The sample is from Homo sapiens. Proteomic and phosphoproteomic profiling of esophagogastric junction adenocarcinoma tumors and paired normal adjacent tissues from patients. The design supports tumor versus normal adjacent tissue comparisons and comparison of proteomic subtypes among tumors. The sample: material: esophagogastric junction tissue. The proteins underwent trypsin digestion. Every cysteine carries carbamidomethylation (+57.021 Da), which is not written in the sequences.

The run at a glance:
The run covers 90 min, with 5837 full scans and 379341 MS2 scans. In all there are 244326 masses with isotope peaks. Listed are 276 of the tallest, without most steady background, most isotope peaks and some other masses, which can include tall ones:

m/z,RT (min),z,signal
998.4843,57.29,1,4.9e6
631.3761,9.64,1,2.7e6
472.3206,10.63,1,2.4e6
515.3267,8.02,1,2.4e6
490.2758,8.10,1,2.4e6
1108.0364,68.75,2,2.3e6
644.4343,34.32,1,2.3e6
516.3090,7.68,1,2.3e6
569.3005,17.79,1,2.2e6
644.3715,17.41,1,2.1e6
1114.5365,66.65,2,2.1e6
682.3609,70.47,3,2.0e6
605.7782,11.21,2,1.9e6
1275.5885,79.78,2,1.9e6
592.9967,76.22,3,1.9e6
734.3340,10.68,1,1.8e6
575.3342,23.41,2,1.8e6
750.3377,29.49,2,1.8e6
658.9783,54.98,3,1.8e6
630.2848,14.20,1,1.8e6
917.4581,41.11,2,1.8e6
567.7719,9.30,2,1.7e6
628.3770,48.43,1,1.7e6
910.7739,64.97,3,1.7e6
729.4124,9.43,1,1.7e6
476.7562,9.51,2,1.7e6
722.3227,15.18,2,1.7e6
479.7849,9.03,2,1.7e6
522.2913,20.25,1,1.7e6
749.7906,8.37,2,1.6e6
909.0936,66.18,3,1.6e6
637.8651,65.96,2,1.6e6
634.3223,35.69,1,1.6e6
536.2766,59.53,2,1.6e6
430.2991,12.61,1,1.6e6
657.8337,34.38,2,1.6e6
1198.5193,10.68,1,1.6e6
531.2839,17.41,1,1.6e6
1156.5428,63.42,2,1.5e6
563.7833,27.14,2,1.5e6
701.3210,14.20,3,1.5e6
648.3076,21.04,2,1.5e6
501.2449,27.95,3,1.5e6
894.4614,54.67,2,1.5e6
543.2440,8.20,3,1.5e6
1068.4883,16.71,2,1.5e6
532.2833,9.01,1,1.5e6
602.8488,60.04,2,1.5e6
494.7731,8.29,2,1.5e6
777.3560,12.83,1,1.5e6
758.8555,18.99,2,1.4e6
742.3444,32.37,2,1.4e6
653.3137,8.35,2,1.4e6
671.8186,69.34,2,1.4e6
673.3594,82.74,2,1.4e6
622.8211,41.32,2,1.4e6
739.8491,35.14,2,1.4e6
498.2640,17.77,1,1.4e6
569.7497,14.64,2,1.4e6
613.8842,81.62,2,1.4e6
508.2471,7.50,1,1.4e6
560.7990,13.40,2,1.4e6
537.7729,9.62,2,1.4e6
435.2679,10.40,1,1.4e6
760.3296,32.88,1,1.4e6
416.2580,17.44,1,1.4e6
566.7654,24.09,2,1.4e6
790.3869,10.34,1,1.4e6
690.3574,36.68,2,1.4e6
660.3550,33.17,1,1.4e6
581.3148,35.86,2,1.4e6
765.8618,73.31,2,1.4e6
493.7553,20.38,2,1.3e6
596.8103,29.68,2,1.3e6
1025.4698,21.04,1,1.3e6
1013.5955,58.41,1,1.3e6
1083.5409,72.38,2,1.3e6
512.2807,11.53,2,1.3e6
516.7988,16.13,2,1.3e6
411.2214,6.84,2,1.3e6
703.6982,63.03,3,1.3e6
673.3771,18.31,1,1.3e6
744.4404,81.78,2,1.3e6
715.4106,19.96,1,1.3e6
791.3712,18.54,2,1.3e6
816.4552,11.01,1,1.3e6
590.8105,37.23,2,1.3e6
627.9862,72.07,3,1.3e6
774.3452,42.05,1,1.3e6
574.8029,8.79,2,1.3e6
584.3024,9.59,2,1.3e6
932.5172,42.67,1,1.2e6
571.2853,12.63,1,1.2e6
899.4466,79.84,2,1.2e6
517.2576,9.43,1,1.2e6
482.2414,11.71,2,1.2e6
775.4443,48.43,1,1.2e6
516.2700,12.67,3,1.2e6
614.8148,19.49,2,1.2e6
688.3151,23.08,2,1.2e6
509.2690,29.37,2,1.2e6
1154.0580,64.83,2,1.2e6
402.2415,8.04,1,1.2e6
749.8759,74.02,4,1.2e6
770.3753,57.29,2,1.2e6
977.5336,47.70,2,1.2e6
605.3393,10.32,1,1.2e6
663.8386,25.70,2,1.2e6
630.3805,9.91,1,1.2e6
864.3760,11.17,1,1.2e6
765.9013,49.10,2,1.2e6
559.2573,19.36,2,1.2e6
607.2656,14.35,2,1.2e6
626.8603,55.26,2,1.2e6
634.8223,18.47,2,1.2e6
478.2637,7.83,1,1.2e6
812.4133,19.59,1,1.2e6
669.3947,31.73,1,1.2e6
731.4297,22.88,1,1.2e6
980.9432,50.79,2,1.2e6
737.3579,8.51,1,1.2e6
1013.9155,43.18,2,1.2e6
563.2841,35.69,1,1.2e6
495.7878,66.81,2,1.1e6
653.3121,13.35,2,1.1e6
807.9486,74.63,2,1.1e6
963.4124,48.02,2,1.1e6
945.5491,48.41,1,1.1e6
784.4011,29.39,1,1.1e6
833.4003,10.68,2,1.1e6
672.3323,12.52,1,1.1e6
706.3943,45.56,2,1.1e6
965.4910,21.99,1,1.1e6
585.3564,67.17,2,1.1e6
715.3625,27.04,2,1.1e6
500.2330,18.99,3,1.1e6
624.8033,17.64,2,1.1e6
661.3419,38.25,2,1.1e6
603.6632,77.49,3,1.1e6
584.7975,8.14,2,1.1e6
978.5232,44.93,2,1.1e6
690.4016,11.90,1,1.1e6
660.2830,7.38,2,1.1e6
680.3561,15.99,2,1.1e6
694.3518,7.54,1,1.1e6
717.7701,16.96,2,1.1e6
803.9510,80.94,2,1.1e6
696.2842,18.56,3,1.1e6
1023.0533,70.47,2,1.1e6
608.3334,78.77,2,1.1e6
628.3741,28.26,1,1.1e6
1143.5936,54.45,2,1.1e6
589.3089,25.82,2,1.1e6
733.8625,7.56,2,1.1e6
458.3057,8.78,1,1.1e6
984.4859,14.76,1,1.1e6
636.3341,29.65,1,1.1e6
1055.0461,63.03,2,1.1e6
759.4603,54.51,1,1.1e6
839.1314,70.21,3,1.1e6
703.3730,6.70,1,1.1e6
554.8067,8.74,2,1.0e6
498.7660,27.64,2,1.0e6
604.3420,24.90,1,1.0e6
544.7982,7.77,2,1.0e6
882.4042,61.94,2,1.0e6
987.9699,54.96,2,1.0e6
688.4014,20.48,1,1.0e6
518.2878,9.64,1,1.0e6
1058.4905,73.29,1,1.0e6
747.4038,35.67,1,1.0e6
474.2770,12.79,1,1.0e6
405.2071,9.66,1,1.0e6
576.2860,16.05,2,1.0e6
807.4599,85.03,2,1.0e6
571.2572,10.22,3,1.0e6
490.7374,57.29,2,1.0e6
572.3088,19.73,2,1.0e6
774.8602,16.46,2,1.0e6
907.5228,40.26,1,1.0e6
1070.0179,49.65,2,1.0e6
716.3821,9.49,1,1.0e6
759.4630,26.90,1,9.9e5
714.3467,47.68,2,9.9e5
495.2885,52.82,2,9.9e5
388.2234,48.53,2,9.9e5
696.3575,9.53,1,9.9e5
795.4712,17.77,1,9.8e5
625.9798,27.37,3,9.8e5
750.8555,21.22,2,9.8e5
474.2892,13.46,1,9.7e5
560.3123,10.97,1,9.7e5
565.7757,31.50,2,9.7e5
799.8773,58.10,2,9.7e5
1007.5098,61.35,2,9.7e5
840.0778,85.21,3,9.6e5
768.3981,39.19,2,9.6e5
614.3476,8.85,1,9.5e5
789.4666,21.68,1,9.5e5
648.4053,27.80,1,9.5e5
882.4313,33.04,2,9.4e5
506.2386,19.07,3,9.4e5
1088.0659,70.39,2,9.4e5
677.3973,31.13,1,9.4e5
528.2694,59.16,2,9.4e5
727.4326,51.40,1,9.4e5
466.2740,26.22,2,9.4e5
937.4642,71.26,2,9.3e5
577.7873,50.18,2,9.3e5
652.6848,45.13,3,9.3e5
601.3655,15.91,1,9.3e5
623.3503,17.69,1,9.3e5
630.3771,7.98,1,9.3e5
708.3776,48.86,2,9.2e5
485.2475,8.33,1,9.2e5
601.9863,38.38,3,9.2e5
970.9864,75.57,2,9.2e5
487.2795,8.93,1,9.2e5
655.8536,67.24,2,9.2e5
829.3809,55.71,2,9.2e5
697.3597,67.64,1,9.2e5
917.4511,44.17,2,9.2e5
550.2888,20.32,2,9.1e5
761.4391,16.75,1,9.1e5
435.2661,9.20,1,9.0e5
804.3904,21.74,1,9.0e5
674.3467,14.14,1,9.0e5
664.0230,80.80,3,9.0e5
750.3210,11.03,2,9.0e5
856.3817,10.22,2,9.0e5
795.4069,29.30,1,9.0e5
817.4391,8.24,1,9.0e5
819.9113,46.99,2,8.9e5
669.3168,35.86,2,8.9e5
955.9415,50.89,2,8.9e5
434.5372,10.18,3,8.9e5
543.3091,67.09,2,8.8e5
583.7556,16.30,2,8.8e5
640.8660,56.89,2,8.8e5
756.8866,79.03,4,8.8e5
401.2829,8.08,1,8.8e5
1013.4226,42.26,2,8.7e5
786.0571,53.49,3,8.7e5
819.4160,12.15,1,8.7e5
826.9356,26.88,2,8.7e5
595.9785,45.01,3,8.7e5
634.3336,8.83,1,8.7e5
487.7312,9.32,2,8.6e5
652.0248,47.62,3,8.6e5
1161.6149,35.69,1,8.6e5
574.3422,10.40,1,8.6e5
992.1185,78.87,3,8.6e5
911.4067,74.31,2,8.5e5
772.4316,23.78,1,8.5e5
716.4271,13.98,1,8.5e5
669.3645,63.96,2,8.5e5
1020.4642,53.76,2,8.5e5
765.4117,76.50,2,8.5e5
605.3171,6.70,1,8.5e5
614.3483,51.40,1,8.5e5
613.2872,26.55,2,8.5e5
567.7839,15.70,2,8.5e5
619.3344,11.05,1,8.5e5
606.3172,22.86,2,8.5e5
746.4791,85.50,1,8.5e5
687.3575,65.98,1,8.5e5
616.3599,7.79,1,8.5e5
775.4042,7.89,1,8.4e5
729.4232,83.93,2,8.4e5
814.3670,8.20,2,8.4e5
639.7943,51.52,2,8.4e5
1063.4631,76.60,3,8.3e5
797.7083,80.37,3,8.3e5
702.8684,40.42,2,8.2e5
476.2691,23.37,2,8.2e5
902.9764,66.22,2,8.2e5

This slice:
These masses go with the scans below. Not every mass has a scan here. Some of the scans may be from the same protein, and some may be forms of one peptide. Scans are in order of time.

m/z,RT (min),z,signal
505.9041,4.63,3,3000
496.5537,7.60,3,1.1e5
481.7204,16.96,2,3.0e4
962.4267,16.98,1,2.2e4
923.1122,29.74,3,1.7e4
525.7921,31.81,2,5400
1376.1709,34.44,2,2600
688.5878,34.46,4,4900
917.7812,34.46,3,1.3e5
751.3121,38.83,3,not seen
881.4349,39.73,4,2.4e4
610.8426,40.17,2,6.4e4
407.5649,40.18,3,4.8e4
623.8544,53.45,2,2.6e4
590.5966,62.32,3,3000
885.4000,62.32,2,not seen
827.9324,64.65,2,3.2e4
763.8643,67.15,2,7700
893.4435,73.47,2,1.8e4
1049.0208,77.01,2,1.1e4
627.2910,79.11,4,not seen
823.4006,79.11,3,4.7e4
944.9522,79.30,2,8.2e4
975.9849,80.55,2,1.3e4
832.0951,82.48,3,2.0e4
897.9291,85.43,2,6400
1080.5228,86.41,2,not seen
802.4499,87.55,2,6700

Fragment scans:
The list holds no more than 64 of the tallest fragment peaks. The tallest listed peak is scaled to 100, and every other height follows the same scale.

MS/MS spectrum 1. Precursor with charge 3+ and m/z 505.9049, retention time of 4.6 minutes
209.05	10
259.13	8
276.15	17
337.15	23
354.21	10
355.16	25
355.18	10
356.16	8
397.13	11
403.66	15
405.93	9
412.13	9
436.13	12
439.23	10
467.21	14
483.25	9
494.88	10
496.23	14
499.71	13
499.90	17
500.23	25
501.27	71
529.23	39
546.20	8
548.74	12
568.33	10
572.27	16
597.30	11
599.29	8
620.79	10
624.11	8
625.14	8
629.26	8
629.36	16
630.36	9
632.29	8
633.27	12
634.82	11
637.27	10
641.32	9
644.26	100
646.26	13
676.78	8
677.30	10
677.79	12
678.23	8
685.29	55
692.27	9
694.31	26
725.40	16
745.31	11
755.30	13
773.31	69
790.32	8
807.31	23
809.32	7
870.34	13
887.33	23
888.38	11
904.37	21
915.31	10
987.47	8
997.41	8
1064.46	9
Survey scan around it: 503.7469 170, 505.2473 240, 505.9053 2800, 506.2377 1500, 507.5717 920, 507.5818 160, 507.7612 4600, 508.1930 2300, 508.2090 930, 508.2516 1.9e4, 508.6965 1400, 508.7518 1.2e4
What each peak is: 276.15 is y2, 501.27 is y4, 629.36 is y5, 987.47 is y8, 529.23 is b4, 644.26 is b5, 773.31 is b6, 887.33 is b7, 620.79 is b10++, 685.29 is b11++, 259.13 is y2-NH3, 483.25 is y4-H2O, 725.40 is y6-H2O, 755.30 is b6-H2O, 870.34 is b7-NH3, 499.71 is b8-NH3++, 676.78 is b11-NH3++, 745.31 is a6, 499.90 is prec-H2O+++, 500.23 is prec-NH3+++, 337.15 is internal-PQE-H2O, 354.21 is internal-KPQ, 355.16 is internal-PQE
Candidate: RNEEDENKPQEK
How sure: 99%

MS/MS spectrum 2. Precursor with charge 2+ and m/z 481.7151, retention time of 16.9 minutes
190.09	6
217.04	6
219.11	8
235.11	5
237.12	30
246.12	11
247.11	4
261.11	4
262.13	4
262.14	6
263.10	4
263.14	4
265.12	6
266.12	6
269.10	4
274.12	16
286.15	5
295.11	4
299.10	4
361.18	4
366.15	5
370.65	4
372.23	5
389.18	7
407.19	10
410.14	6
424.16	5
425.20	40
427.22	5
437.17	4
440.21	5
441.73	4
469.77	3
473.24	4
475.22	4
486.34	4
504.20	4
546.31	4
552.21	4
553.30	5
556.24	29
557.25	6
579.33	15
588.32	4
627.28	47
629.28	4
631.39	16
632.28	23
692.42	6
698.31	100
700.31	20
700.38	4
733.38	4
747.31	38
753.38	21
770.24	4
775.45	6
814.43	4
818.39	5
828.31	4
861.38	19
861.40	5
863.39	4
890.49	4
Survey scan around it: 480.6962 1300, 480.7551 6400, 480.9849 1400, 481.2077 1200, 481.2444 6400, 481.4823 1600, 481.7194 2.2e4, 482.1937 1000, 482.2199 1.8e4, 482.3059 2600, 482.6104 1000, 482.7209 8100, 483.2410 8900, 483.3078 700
What each peak is: 262.14 is y2, 425.20 is y3, 556.24 is y4, 627.28 is y5, 698.31 is y6, 861.38 is y7, 265.12 is b2, 407.19 is b4, 247.11 is b2-H2O, 389.18 is b4-H2O, 237.12 is a2, 235.11 is internal-YA, 295.11 is internal-MY, 366.15 is internal-AMY, 410.14 is internal-MYD
Candidate: TYAAMYDK
How sure: 99%

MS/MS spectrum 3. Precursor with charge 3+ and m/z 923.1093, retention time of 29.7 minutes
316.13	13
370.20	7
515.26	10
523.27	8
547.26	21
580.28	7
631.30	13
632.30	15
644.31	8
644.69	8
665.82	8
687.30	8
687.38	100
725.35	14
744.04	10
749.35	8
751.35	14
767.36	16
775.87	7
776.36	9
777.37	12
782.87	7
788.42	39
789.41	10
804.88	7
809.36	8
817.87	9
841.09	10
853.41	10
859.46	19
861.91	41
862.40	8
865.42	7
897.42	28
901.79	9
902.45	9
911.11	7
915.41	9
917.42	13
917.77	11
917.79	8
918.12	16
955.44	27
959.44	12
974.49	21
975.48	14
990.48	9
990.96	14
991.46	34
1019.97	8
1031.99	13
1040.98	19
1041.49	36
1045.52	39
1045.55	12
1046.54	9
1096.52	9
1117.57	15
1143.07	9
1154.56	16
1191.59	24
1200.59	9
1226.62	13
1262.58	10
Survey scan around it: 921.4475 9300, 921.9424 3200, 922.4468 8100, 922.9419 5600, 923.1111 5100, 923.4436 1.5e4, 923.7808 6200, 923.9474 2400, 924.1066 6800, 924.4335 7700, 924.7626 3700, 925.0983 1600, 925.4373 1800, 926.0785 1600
What each peak is: 687.38 is y7, 788.42 is y8, 859.46 is y9, 974.49 is y10, 1045.52 is y11, 523.27 is y11++, 789.41 is y17++, 1226.62 is y27++, 547.26 is b12++, 631.30 is b14++, 725.35 is b16++, 775.87 is b17++, 861.91 is b19++, 897.42 is b20++, 990.48 is b22++, 1040.98 is b23++, 1200.59 is y13-NH3, 665.82 is b15-H2O++, 1031.99 is b23-H2O++, 901.79 is prec-CH4SO+++, 917.42 is prec-NH3+++, 1041.49 is b23++ iso1
Candidate: PAM[Oxidation]APGSSHLGAPASTTTAADATPSGSLAR
How sure: 70%
Competing matches: PAMAP[Oxidation]GSSHLGAPASTTTAADATPSGSLAR, 15%; P[Oxidation]AMAPGSSHLGAPASTTTAADATPSGSLAR, 5%

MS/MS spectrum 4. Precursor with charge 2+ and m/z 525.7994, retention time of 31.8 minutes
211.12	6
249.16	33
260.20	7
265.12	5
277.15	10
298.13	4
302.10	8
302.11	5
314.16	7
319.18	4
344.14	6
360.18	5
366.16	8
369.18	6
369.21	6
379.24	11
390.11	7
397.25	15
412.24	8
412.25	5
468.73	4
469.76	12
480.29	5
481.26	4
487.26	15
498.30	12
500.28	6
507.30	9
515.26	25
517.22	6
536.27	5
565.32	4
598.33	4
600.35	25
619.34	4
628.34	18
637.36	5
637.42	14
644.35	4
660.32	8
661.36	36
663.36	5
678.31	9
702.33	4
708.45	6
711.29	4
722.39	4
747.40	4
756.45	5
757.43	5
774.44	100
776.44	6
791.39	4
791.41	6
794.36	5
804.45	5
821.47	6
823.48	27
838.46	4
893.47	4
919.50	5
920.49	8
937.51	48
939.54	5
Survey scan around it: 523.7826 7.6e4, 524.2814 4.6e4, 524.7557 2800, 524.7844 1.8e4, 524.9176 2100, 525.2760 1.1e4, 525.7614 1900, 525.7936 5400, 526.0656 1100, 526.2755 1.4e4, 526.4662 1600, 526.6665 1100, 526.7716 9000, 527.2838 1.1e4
What each peak is: 260.20 is y2, 397.25 is y3, 498.30 is y4, 661.36 is y5, 774.44 is y6, 937.51 is y7, 277.15 is b2, 791.41 is b6, 379.24 is y3-H2O, 480.29 is y4-H2O, 919.50 is y7-H2O, 920.49 is y7-NH3, 249.16 is a2, 515.26 is internal-LYTH
Candidate: IYLYTHLK
How sure: 99%

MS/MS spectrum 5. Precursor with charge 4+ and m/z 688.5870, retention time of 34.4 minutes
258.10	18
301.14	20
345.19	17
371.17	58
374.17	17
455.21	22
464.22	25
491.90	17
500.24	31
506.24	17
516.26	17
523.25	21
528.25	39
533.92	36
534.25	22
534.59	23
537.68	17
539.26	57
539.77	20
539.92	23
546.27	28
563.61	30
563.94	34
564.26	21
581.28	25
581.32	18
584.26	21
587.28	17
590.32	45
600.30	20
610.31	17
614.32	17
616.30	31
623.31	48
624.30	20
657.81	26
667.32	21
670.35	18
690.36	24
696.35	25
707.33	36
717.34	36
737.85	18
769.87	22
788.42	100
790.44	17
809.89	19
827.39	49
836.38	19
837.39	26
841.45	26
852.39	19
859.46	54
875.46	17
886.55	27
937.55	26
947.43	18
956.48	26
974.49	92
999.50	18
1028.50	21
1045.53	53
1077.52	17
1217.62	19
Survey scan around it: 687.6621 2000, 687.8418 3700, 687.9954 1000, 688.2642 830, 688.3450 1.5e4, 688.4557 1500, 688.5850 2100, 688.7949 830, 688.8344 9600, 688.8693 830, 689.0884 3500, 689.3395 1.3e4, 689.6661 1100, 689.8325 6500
What each peak is: 590.32 is y6, 788.42 is y8, 859.46 is y9, 974.49 is y10, 1045.53 is y11, 1217.62 is y13, 371.17 is b4, 836.38 is b9, 1077.52 is b12, 539.26 is b12++, 623.31 is b14++, 717.34 is b16++, 670.35 is y7-NH3, 841.45 is y9-H2O, 956.48 is y10-H2O, 1028.50 is y11-NH3, 600.30 is y13-H2O++, 657.81 is b15-H2O++
Candidate: PAMAPGSSHLGAPASTTTAADATPSGSLAR
How sure: 90%

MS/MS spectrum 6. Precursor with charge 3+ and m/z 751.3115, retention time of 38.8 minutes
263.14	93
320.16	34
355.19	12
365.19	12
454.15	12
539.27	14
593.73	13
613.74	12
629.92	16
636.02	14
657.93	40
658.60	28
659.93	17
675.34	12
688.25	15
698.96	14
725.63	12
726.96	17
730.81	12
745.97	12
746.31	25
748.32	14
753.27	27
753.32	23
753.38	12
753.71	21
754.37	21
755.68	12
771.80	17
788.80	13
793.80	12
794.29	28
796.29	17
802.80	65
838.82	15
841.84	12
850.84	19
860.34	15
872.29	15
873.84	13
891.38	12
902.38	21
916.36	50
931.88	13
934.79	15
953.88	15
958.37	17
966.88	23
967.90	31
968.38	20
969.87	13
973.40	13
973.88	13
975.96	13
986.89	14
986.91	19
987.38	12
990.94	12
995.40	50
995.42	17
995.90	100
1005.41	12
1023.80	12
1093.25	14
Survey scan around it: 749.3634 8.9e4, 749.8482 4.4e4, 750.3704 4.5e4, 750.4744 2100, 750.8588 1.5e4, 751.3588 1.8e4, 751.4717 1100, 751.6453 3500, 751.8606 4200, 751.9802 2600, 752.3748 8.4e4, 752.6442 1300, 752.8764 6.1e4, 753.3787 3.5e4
What each peak is: 263.14 is y2, 320.16 is y3, 365.19 is b3, 593.73 is b10++, 802.80 is b14++, 916.36 is b16++, 966.88 is b17++, 995.40 is b18++, 793.80 is b14-H2O++, 794.29 is b14-NH3++, 850.84 is b15-NH3++, 958.37 is b17-NH3++, 986.89 is b18-NH3++, 995.90 is b18++ iso1
Candidate: VQHCHYCGGSGMETINTGPF
How sure: 85%

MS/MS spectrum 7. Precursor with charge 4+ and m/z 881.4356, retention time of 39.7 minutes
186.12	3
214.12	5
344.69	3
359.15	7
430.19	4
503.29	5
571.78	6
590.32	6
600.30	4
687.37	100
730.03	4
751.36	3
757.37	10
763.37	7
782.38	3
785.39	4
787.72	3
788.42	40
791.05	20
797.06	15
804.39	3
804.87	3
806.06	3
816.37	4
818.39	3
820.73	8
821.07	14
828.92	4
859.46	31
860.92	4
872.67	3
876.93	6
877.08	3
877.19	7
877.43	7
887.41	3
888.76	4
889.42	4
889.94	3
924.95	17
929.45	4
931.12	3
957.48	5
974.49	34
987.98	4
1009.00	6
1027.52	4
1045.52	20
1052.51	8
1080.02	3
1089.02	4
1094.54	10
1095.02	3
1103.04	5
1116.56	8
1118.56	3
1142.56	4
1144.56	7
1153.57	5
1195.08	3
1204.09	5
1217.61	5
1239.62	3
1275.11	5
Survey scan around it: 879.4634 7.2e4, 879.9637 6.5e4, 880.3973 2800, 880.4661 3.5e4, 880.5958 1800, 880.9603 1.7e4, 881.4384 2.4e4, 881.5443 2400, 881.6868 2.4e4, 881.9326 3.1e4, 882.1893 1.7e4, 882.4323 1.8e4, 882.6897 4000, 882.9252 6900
Relative to scan 5, this peptide measures about 771.39 Da heavier. Recurring here: scan 5's y6, y8, y9, y10, y11 and y13. Moved by the same mass, divided by the ion's charge: scan 5's b4 to 1142.56 (b11 here), b12++ to 924.95 (b19++ here), b14++ to 1009.00 (b21++ here), b16++ to 1103.04 (b23++ here).
What each peak is: 503.29 is y5, 590.32 is y6, 687.37 is y7, 788.42 is y8, 859.46 is y9, 974.49 is y10, 1045.52 is y11, 1116.56 is y12, 1217.61 is y13, 214.12 is b2, 1142.56 is b11, 571.78 is b11++, 1239.62 is b12, 804.39 is b16++, 860.92 is b17++, 889.42 is b18++, 924.95 is b19++, 1009.00 is b21++, 1052.51 is b22++, 1103.04 is b23++, 1153.57 is b24++, 1204.09 is b25++, 1275.11 is b27++, 888.76 is b28+++, 1027.52 is y11-H2O, 600.30 is y13-H2O++, 828.92 is y18-H2O++, 1094.54 is b23-NH3++, 1144.56 is b24-H2O++, 1195.08 is b25-H2O++, 186.12 is a2, 876.93 is prec-H2O++++, 877.19 is prec-NH3++++, 359.15 is internal-TAAD
Candidate: NVLSDSRPAMAPGSSHLGAPASTTTAADATPSGSLAR
How sure: 99%

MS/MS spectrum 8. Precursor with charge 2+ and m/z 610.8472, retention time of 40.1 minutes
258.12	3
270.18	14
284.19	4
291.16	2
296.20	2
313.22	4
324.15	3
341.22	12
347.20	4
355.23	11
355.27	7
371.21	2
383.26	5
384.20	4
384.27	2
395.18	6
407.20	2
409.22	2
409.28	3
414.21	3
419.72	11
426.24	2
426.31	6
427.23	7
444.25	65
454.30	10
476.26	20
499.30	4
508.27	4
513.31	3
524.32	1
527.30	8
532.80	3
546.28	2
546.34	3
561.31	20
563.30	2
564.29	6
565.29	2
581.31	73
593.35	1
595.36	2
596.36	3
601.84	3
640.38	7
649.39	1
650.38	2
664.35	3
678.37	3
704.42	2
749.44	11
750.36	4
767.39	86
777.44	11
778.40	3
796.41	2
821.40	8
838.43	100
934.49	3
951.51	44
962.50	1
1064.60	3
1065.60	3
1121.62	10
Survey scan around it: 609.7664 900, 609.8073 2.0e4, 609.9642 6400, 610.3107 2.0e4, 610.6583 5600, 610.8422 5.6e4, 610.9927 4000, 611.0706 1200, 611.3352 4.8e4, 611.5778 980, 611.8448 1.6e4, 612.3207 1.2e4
What each peak is: 347.20 is y3, 444.25 is y4, 581.31 is y5, 291.16 is y5++, 767.39 is y6, 384.20 is y6++, 838.43 is y7, 419.72 is y7++, 951.51 is y8, 476.26 is y8++, 1064.60 is y9, 532.80 is y9++, 1121.62 is y10, 561.31 is y10++, 270.18 is b3, 383.26 is b4, 454.30 is b5, 640.38 is b6, 777.44 is b7, 426.24 is y4-H2O, 427.23 is y4-NH3, 563.30 is y5-H2O, 564.29 is y5-NH3, 750.36 is y6-NH3, 821.40 is y7-NH3, 934.49 is y8-NH3, 355.27 is a4, 426.31 is a5, 601.84 is prec-H2O++, 258.12 is internal-AW, 284.19 is internal-GII, 355.23 is internal-GIIA, 371.21 is internal-IAW, 395.18 is internal-AWH, 407.20 is internal-HPTA, 508.27 is internal-IAWH, 1065.60 is y9 iso1
Candidate: VGIIAWHPTAR
How sure: 99%

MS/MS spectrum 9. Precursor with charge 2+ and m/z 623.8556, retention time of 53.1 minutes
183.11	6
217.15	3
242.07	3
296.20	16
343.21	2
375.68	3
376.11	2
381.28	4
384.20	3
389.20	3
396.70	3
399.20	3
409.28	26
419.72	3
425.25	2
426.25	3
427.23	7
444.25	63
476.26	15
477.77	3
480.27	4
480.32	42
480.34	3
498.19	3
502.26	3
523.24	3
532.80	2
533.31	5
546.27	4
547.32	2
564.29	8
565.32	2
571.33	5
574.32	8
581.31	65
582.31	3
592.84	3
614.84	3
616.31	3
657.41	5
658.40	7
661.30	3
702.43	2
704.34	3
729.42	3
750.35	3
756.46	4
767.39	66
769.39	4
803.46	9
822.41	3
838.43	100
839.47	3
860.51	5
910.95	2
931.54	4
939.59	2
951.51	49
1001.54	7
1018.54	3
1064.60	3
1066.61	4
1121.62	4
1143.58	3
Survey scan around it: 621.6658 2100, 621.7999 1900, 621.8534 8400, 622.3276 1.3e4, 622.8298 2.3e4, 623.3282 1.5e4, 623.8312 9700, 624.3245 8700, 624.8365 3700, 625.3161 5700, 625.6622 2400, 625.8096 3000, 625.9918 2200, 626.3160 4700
Against scan 8, the neutral mass is about 26.02 Da heavier. The peaks in common include scan 8's y6++, y7, y7++, y8, y8++, y9, y9++ and y10. Moved by the same mass: that scan's b3 to 296.20, b4 to 409.28, b5 to 480.32, b7 to 803.46.
What each peak is: 444.25 is y4, 581.31 is y5, 767.39 is y6, 384.20 is y6++, 838.43 is y7, 419.72 is y7++, 951.51 is y8, 476.26 is y8++, 1064.60 is y9, 532.80 is y9++, 1121.62 is y10, 183.11 is b2, 296.20 is b3, 409.28 is b4, 480.32 is b5, 803.46 is b7, 1001.54 is b9, 426.25 is y4-H2O, 427.23 is y4-NH3, 564.29 is y5-NH3, 750.35 is y6-NH3, 375.68 is y6-NH3++, 381.28 is a4
Candidate: [Delta:H(2)C(2)]-VGIIAWHPTAR
How sure: 85%

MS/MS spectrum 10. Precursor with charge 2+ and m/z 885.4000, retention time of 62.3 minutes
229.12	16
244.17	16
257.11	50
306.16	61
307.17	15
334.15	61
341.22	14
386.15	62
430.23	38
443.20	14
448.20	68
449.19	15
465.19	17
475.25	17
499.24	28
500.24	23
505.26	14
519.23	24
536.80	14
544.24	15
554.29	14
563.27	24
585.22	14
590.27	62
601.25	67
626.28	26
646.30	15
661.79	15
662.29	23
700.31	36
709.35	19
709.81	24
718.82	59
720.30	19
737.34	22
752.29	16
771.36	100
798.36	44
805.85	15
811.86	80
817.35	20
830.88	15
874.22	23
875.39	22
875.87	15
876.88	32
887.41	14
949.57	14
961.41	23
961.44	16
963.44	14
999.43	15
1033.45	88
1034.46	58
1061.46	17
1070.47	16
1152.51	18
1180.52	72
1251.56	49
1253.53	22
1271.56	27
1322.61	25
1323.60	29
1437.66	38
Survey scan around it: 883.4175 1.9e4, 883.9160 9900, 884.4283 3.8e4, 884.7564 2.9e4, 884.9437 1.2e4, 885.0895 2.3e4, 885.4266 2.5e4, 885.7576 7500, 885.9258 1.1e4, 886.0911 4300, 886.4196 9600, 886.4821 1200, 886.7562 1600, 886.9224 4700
What each peak is: 601.25 is y4, 700.31 is y5, 771.36 is y6, 1033.45 is y8, 1180.52 is y9, 1251.56 is y10, 626.28 is y10++, 661.79 is y11++, 718.82 is y12++, 811.86 is y13++, 334.15 is b2, 448.20 is b3, 519.23 is b4, 590.27 is b5, 737.34 is b6, 999.43 is b8, 1070.47 is b9, 709.81 is y12-H2O++, 720.30 is b6-NH3, 1152.51 is b10-NH3, 306.16 is a2, 709.35 is a6, 876.88 is prec-NH3++, 443.20 is internal-WNAA, 662.29 is y11++ iso1
Candidate: FWNAAFFDAVHCER
How sure: 99%

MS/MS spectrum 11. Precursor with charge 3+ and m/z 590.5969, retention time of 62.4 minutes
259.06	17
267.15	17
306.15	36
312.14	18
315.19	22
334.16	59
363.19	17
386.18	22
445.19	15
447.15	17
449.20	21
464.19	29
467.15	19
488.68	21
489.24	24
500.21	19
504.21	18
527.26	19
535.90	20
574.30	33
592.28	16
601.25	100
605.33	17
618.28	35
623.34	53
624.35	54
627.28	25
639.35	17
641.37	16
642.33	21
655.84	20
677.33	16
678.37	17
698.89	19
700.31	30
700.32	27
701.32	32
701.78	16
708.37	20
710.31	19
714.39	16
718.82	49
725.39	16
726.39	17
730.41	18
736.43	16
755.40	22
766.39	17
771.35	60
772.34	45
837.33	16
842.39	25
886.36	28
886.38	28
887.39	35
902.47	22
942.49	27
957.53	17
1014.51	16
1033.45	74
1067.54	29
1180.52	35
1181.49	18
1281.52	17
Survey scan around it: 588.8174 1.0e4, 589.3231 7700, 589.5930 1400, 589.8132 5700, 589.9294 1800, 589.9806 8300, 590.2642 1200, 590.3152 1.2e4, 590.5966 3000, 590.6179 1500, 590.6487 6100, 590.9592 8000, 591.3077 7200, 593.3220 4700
Same neutral mass as scan 10, in a different charge state and at about the same time. Recurring here: scan 10's b2, y4, y5, y6, y8, y9 and y12++.
What each peak is: 464.19 is y3, 601.25 is y4, 700.32 is y5, 771.35 is y6, 386.18 is y6++, 886.38 is y7, 1033.45 is y8, 1180.52 is y9, 718.82 is y12++, 334.16 is b2, 710.31 is y12-NH3++, 306.15 is a2
Candidate: FWNAAFFDAVHCER
How sure: 99%

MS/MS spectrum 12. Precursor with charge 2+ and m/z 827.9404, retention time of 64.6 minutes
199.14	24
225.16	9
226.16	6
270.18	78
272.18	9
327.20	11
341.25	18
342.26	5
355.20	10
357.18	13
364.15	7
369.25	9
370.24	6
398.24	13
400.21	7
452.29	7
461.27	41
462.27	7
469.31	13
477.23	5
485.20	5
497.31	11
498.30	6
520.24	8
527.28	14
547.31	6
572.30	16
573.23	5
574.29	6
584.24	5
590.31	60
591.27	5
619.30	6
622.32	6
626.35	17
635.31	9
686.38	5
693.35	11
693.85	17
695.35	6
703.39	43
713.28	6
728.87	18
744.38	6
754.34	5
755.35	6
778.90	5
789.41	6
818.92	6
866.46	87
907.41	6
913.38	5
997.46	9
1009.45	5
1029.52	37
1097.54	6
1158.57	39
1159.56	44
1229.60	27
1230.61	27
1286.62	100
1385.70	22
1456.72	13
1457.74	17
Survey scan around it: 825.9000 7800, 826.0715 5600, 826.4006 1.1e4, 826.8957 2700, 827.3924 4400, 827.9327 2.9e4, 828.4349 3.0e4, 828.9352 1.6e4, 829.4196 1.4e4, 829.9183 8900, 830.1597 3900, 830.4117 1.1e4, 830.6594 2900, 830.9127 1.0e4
What each peak is: 461.27 is y4, 590.31 is y5, 703.39 is y6, 866.46 is y7, 1029.52 is y8, 1158.57 is y9, 1229.60 is y10, 1286.62 is y11, 1385.70 is y12, 693.35 is y12++, 1456.72 is y13, 728.87 is y13++, 199.14 is b2, 270.18 is b3, 369.25 is b4, 497.31 is b6, 626.35 is b7, 789.41 is b8, 572.30 is y5-H2O, 686.38 is y6-NH3, 341.25 is a4, 469.31 is a6, 818.92 is prec-H2O++, 327.20 is internal-VAVG, 357.18 is internal-VGAE, 364.15 is internal-AEY, 693.85 is y12++ iso1, 1159.56 is y9 iso1, 1230.61 is y10 iso1, 1457.74 is y13 iso1
Candidate: VVAVGAEYYLESLNK
How sure: 99%

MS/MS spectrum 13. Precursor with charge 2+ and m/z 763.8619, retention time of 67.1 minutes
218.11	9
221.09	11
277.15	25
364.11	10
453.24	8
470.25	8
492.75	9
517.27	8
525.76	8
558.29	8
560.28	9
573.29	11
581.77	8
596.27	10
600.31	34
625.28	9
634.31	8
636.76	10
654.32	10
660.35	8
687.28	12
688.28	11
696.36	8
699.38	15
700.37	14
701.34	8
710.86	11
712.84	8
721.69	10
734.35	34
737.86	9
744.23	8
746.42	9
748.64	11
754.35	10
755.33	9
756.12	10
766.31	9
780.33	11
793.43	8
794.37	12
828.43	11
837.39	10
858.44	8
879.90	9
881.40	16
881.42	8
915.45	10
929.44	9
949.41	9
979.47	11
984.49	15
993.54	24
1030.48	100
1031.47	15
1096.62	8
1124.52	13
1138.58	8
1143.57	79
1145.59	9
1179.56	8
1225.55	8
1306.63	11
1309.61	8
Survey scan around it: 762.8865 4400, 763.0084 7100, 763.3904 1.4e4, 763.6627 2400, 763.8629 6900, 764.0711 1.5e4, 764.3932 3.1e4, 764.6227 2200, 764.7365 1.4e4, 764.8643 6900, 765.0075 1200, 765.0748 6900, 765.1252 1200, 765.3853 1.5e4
What each peak is: 221.09 is y2, 600.31 is b5, 699.38 is b6, 828.43 is b7, 915.45 is b8, 1030.48 is b9, 1143.57 is b10, 1306.63 is b11
Candidate: KGWEVVESDLYAM
How sure: 99%

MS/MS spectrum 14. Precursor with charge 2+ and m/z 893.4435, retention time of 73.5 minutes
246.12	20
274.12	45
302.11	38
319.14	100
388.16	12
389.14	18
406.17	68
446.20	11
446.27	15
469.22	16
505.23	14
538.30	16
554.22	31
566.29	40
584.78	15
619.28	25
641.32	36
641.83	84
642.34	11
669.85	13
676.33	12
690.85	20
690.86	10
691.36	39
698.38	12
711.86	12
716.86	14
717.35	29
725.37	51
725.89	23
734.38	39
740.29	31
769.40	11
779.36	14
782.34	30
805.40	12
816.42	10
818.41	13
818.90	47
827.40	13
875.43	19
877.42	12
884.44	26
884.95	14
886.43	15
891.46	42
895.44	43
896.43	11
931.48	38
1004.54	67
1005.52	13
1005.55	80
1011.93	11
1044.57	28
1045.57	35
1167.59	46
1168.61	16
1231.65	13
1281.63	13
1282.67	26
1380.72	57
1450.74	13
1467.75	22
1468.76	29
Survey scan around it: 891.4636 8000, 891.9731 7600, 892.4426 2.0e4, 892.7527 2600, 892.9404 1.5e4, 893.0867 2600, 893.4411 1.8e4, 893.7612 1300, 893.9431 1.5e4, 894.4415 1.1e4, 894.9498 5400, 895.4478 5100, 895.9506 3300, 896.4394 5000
What each peak is: 319.14 is y2, 406.17 is y3, 505.23 is y4, 619.28 is y5, 782.34 is y6, 895.44 is y7, 566.29 is b5, 891.46 is b8, 1004.54 is b9, 1167.59 is b10, 1281.63 is b11, 641.32 is b11++, 1380.72 is b12, 690.86 is b12++, 1467.75 is b13, 734.38 is b13++, 827.40 is b14++, 302.11 is y2-NH3, 388.16 is y3-H2O, 389.14 is y3-NH3, 877.42 is y7-H2O, 1450.74 is b13-NH3, 725.37 is b13-H2O++, 818.41 is b14-H2O++, 818.90 is b14-NH3++, 538.30 is a5, 884.44 is prec-H2O++, 246.12 is internal-SW-CO, 274.12 is internal-SW, 1005.55 is b9 iso1, 1468.76 is b13 iso1
Candidate: LDSLHPDLIYNVSWN
How sure: 99%

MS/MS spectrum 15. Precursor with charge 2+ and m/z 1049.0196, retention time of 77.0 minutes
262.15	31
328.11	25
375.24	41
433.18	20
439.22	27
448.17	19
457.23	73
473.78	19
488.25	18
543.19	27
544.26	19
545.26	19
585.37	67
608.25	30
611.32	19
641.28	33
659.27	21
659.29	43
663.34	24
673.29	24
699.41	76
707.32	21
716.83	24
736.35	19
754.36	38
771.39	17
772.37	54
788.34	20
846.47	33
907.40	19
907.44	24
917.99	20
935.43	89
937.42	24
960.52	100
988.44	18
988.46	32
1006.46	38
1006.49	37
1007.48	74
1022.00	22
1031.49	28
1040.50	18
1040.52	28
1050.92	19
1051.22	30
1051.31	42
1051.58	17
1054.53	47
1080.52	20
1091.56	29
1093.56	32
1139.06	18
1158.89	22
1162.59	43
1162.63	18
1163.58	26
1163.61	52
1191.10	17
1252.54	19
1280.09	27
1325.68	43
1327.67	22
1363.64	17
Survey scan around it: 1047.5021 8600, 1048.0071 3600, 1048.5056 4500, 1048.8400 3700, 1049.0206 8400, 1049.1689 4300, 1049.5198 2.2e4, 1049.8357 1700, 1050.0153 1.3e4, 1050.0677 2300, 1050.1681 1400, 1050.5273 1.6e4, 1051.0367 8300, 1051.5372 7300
What each peak is: 262.15 is y2, 375.24 is y3, 585.37 is y5, 699.41 is y6, 846.47 is y7, 960.52 is y8, 1091.56 is y9, 1162.59 is y10, 1325.68 is y11, 663.34 is y11++, 457.23 is b4, 544.26 is b5, 659.29 is b6, 772.37 is b7, 935.43 is b8, 1006.49 is b9, 439.22 is b4-H2O, 641.28 is b6-H2O, 754.36 is b7-H2O, 988.46 is b9-H2O, 907.44 is a8, 1040.50 is prec-NH3++, 1163.61 is y10 iso1
Candidate: EVVESDLYAMNFNPIISR
How sure: 99%

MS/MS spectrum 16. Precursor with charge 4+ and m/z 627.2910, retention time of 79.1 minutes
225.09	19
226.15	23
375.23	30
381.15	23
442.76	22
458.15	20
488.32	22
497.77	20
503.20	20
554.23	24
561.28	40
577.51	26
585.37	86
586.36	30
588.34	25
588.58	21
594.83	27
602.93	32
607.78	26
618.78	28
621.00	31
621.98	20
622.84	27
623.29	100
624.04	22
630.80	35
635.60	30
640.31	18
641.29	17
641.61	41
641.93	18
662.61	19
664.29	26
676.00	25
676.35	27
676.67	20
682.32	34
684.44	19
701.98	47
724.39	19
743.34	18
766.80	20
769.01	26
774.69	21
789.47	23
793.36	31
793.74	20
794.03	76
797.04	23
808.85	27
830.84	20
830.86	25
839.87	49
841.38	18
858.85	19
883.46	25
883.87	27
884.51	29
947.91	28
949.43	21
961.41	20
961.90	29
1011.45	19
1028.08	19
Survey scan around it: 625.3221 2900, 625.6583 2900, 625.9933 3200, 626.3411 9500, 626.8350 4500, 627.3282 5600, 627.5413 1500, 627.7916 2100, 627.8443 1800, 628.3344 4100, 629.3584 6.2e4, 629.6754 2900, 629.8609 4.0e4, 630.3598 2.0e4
What each peak is: -
Candidate: unidentified

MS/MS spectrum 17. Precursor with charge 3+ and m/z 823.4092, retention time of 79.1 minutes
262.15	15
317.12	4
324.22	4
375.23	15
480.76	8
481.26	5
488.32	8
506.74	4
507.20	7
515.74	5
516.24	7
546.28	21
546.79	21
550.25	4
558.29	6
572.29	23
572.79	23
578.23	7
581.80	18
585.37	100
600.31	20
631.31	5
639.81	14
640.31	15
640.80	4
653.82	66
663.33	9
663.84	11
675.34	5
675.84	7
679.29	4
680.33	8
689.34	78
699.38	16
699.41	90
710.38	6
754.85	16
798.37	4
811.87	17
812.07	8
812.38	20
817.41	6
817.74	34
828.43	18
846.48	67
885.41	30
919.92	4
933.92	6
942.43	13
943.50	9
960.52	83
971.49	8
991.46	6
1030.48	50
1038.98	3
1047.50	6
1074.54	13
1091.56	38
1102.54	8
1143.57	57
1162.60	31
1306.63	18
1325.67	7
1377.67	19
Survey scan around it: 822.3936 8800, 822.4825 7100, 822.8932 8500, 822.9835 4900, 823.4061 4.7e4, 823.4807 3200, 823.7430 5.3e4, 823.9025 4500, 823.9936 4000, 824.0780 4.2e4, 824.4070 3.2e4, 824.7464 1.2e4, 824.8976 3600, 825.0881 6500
Relative to scan 15, this peptide measures about 371.18 Da heavier. Shared peaks include scan 15's y5, y6, y7, y8, y9, y10, y11 and y11++. Moved by the same mass: that scan's b6 to 1030.48 (b9 here), b7 to 1143.57 (b10 here), b8 to 1306.63 (b11 here), b9 to 1377.67 (b12 here).
What each peak is: 262.15 is y2, 375.23 is y3, 488.32 is y4, 585.37 is y5, 699.41 is y6, 846.48 is y7, 960.52 is y8, 480.76 is y8++, 1091.56 is y9, 546.28 is y9++, 1162.60 is y10, 581.80 is y10++, 1325.67 is y11, 663.33 is y11++, 600.31 is b5, 699.38 is b6, 828.43 is b7, 1030.48 is b9, 515.74 is b9++, 1143.57 is b10, 572.29 is b10++, 1306.63 is b11, 653.82 is b11++, 1377.67 is b12, 689.34 is b12++, 754.85 is b13++, 811.87 is b14++, 885.41 is b15++, 942.43 is b16++, 1047.50 is b18++, 943.50 is y8-NH3, 1074.54 is y9-NH3, 506.74 is b9-H2O++, 680.33 is b12-H2O++, 933.92 is b16-NH3++, 1038.98 is b18-NH3++, 817.41 is prec-H2O+++, 817.74 is prec-NH3+++, 507.20 is internal-MNFN, 546.79 is y9++ iso1, 572.79 is b10++ iso1, 663.84 is y11++ iso1, 812.38 is b14++ iso1
Candidate: KGWEVVESDLYAMNFNPIISR
How sure: 99%

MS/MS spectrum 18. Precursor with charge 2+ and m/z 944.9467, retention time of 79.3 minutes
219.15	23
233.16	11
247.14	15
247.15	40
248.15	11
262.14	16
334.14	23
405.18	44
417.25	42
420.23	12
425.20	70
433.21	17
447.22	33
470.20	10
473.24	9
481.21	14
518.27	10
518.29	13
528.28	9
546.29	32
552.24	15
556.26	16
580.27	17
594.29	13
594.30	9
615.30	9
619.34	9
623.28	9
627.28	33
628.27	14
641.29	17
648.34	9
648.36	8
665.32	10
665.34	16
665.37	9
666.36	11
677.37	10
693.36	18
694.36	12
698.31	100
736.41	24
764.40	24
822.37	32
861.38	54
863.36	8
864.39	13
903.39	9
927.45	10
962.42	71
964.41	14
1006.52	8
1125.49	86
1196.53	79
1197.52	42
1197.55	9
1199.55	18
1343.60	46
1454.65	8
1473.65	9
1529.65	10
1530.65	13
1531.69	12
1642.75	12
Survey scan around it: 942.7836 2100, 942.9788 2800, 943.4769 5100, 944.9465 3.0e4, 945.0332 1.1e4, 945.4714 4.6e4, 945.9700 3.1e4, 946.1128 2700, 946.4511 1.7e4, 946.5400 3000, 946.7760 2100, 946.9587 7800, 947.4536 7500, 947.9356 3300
Relative to scan 2, this peptide measures about 926.46 Da heavier. Recurring here: that scan's y2, y3, y5, y6 and y7.
What each peak is: 262.14 is y2, 425.20 is y3, 627.28 is y5, 698.31 is y6, 861.38 is y7, 962.42 is y8, 1125.49 is y9, 1196.53 is y10, 1343.60 is y11, 1529.65 is y13, 1642.75 is y14, 247.15 is b2, 417.25 is b4, 546.29 is b5, 693.36 is b6, 764.40 is b7, 927.45 is b8, 1454.65 is y12-H2O, 528.28 is b5-H2O, 219.15 is a2, 665.37 is a6, 736.41 is a7, 334.14 is internal-GEF, 405.18 is internal-GEFA, 447.22 is internal-FIGE, 1530.65 is y13 iso1
Candidate: VFIGEFAYTYAAMYDK
How sure: 99%

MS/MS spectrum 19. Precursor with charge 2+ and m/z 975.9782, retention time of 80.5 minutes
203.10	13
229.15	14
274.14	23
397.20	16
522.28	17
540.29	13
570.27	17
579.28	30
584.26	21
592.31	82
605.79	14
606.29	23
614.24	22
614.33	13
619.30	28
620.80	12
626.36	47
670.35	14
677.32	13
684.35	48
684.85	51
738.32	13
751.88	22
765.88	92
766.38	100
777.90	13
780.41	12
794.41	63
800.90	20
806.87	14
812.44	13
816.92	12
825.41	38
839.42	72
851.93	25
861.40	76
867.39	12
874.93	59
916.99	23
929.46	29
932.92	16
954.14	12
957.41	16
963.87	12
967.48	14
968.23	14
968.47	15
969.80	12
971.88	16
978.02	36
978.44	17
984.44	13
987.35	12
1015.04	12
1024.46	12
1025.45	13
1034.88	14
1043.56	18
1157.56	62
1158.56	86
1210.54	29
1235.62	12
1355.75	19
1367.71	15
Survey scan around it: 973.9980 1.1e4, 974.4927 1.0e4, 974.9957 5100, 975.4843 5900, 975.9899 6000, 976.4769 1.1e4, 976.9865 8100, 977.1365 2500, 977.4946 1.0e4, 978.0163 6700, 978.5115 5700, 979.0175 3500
What each peak is: 203.10 is y2, 274.14 is y3, 584.26 is y5, 794.41 is y7, 626.36 is b5, 812.44 is b6, 1157.56 is b9, 579.28 is b9++, 1367.71 is b11, 684.35 is b11++, 765.88 is b12++, 839.42 is b13++, 874.93 is b14++, 570.27 is b9-H2O++, 619.30 is b10-NH3++, 592.31 is internal-PLYFA, 684.85 is b11++ iso1, 766.38 is b12++ iso1, 1158.56 is b9 iso1
Candidate: RLENIWDETPLYFAPS
How sure: 80%

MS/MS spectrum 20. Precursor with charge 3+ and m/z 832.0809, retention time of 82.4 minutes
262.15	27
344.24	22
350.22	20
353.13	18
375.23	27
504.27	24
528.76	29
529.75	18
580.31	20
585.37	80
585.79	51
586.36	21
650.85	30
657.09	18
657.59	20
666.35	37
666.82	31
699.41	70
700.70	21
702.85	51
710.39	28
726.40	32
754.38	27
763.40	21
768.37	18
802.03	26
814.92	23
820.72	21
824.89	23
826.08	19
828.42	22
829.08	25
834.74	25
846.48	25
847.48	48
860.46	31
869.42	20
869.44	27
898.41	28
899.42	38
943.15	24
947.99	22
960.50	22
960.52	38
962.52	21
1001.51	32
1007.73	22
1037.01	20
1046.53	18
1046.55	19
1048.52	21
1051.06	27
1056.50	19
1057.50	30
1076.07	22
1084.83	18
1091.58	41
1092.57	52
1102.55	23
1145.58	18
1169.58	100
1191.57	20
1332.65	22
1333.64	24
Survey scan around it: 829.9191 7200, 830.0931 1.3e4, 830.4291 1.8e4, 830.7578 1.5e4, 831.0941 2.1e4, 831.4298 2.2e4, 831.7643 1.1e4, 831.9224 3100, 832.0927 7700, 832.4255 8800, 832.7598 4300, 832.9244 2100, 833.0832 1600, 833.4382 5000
What each peak is: -
Candidate: no reliable match

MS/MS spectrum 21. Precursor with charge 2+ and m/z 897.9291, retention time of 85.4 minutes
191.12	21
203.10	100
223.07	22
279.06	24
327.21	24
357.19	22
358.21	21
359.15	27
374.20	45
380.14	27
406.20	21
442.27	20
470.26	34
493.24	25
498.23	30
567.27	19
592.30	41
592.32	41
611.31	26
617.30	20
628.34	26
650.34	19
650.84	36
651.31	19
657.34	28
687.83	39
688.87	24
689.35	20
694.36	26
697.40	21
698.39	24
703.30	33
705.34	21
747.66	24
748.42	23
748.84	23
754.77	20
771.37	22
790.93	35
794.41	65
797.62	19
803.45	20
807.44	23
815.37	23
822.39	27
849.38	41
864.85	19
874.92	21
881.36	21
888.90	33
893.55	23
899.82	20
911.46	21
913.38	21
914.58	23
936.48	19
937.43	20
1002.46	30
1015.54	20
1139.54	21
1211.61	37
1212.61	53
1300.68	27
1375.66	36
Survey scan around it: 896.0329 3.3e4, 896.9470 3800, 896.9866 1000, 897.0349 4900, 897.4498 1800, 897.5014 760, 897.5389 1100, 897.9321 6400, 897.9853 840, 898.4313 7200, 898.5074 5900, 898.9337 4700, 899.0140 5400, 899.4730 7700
What each peak is: 203.10 is y2, 794.41 is y7, 1139.54 is y10, 470.26 is b4, 771.37 is b6, 1211.61 is b10, 442.27 is a4, 1212.61 is b10 iso1
Candidate: LENIWDETPLYFAPS
How sure: 75%

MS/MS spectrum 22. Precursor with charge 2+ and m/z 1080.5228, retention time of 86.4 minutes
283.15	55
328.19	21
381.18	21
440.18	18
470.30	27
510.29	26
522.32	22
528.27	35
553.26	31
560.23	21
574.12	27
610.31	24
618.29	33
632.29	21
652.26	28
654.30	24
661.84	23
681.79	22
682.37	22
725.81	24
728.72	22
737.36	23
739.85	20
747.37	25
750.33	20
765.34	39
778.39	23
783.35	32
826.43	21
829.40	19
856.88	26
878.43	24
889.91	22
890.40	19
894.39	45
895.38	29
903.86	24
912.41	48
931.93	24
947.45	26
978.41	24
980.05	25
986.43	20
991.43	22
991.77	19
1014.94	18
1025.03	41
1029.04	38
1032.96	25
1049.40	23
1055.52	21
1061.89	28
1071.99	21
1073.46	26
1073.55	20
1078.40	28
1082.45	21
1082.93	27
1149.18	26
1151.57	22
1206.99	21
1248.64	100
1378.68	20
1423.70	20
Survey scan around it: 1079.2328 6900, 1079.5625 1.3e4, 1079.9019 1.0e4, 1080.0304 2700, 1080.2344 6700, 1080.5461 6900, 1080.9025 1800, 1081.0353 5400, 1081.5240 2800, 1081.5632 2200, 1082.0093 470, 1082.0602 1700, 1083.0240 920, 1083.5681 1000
What each peak is: 381.18 is y3, 778.39 is y6, 1151.57 is y9, 1248.64 is y10, 440.18 is b3, 553.26 is b4, 654.30 is b5, 783.35 is b6, 912.41 is b7, 947.45 is b15++, 765.34 is b6-H2O, 894.39 is b7-H2O, 991.43 is b8-H2O, 283.15 is a2, 1071.99 is prec-NH3++
Candidate: YFEITEEPPYIHFLNTF
How sure: 99%

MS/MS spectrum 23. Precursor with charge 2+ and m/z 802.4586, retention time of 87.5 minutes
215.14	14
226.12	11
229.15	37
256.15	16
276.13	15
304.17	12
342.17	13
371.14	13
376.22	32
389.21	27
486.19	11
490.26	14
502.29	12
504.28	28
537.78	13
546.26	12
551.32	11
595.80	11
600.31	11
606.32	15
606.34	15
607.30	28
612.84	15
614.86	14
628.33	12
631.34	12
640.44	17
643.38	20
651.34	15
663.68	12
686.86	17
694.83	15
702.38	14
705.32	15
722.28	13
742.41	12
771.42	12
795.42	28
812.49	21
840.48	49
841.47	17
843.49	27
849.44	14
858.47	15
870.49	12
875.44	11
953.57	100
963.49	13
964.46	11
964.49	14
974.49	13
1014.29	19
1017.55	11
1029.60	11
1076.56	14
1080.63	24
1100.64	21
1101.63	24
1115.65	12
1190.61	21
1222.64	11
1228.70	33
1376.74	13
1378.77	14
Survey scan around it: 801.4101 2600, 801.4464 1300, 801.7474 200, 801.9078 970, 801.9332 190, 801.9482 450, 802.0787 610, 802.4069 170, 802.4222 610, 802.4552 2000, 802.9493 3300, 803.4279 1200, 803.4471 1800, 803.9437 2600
What each peak is: 229.15 is y2, 376.22 is y3, 504.28 is y4, 651.34 is y5, 628.33 is b6, 840.48 is b8, 953.57 is b9, 1100.64 is b10, 1228.70 is b11, 614.86 is b11++, 606.34 is b11-NH3++, 812.49 is a8
Candidate: KLEAADLVIFQFPL
How sure: 80%

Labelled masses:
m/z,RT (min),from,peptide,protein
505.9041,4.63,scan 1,RNEEDENKPQEK,KIAA0513
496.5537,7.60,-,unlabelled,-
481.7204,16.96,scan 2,TYAAMYDK,NQO1
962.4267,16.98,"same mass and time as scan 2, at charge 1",TYAAMYDK,NQO1
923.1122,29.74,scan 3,PAM[Oxidation]APGSSHLGAPASTTTAADATPSGSLAR (site uncertain),CORO1B
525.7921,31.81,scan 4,IYLYTHLK,KIAA0513
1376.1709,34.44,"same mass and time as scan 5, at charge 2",PAMAPGSSHLGAPASTTTAADATPSGSLAR,CORO1B
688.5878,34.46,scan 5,PAMAPGSSHLGAPASTTTAADATPSGSLAR,CORO1B
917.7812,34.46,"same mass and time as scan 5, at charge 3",PAMAPGSSHLGAPASTTTAADATPSGSLAR,CORO1B
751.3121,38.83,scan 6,VQHCHYCGGSGMETINTGPF,DNAJA3
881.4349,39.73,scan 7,NVLSDSRPAMAPGSSHLGAPASTTTAADATPSGSLAR,CORO1B
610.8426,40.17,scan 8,VGIIAWHPTAR,CORO1B
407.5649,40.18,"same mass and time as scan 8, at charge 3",VGIIAWHPTAR,CORO1B
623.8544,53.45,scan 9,[Delta:H(2)C(2)]-VGIIAWHPTAR,CORO1B
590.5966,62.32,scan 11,FWNAAFFDAVHCER,KIAA0513
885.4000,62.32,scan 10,FWNAAFFDAVHCER,KIAA0513
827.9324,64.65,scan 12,VVAVGAEYYLESLNK,NDUFB3
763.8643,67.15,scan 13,KGWEVVESDLYAM,NQO1
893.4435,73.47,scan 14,LDSLHPDLIYNVSWN,CORO1B
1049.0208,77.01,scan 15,EVVESDLYAMNFNPIISR,NQO1
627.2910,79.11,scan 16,unlabelled,-
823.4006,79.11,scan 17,KGWEVVESDLYAMNFNPIISR,NQO1
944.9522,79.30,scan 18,VFIGEFAYTYAAMYDK,NQO1
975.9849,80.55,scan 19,RLENIWDETPLYFAPS (uncertain),"NQO1, if the peptide is right"
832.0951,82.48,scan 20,unlabelled,-
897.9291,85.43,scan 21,LENIWDETPLYFAPS (uncertain),"NQO1, if the peptide is right"
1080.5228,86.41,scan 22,YFEITEEPPYIHFLNTF,CORO1B
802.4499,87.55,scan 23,KLEAADLVIFQFPL (uncertain),"NQO1, if the peptide is right"

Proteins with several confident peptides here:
- Scans 1, 4, 10 and 11: 3 peptides of Uncharacterized protein KIAA0513 (KIAA0513, O60268). These scans cover residues 259-270, 289-296 and 306-319 of its 411 residues.
- Scans 2, 13, 15, 17 and 18: 5 peptides of NAD(P)H dehydrogenase [quinone] 1 (NQO1, P15559). These scans cover residues 33-53 and 120-135 of its 274 residues. Scans 19, 21 and 23 may belong here too.
- Scans 3, 5, 7, 8, 9, 14 and 22: 5 peptides of Coronin-1B (CORO1B, Q9BR76). These scans cover residues 135-145, 171-185, 294-310 and 410-446 of its 489 residues.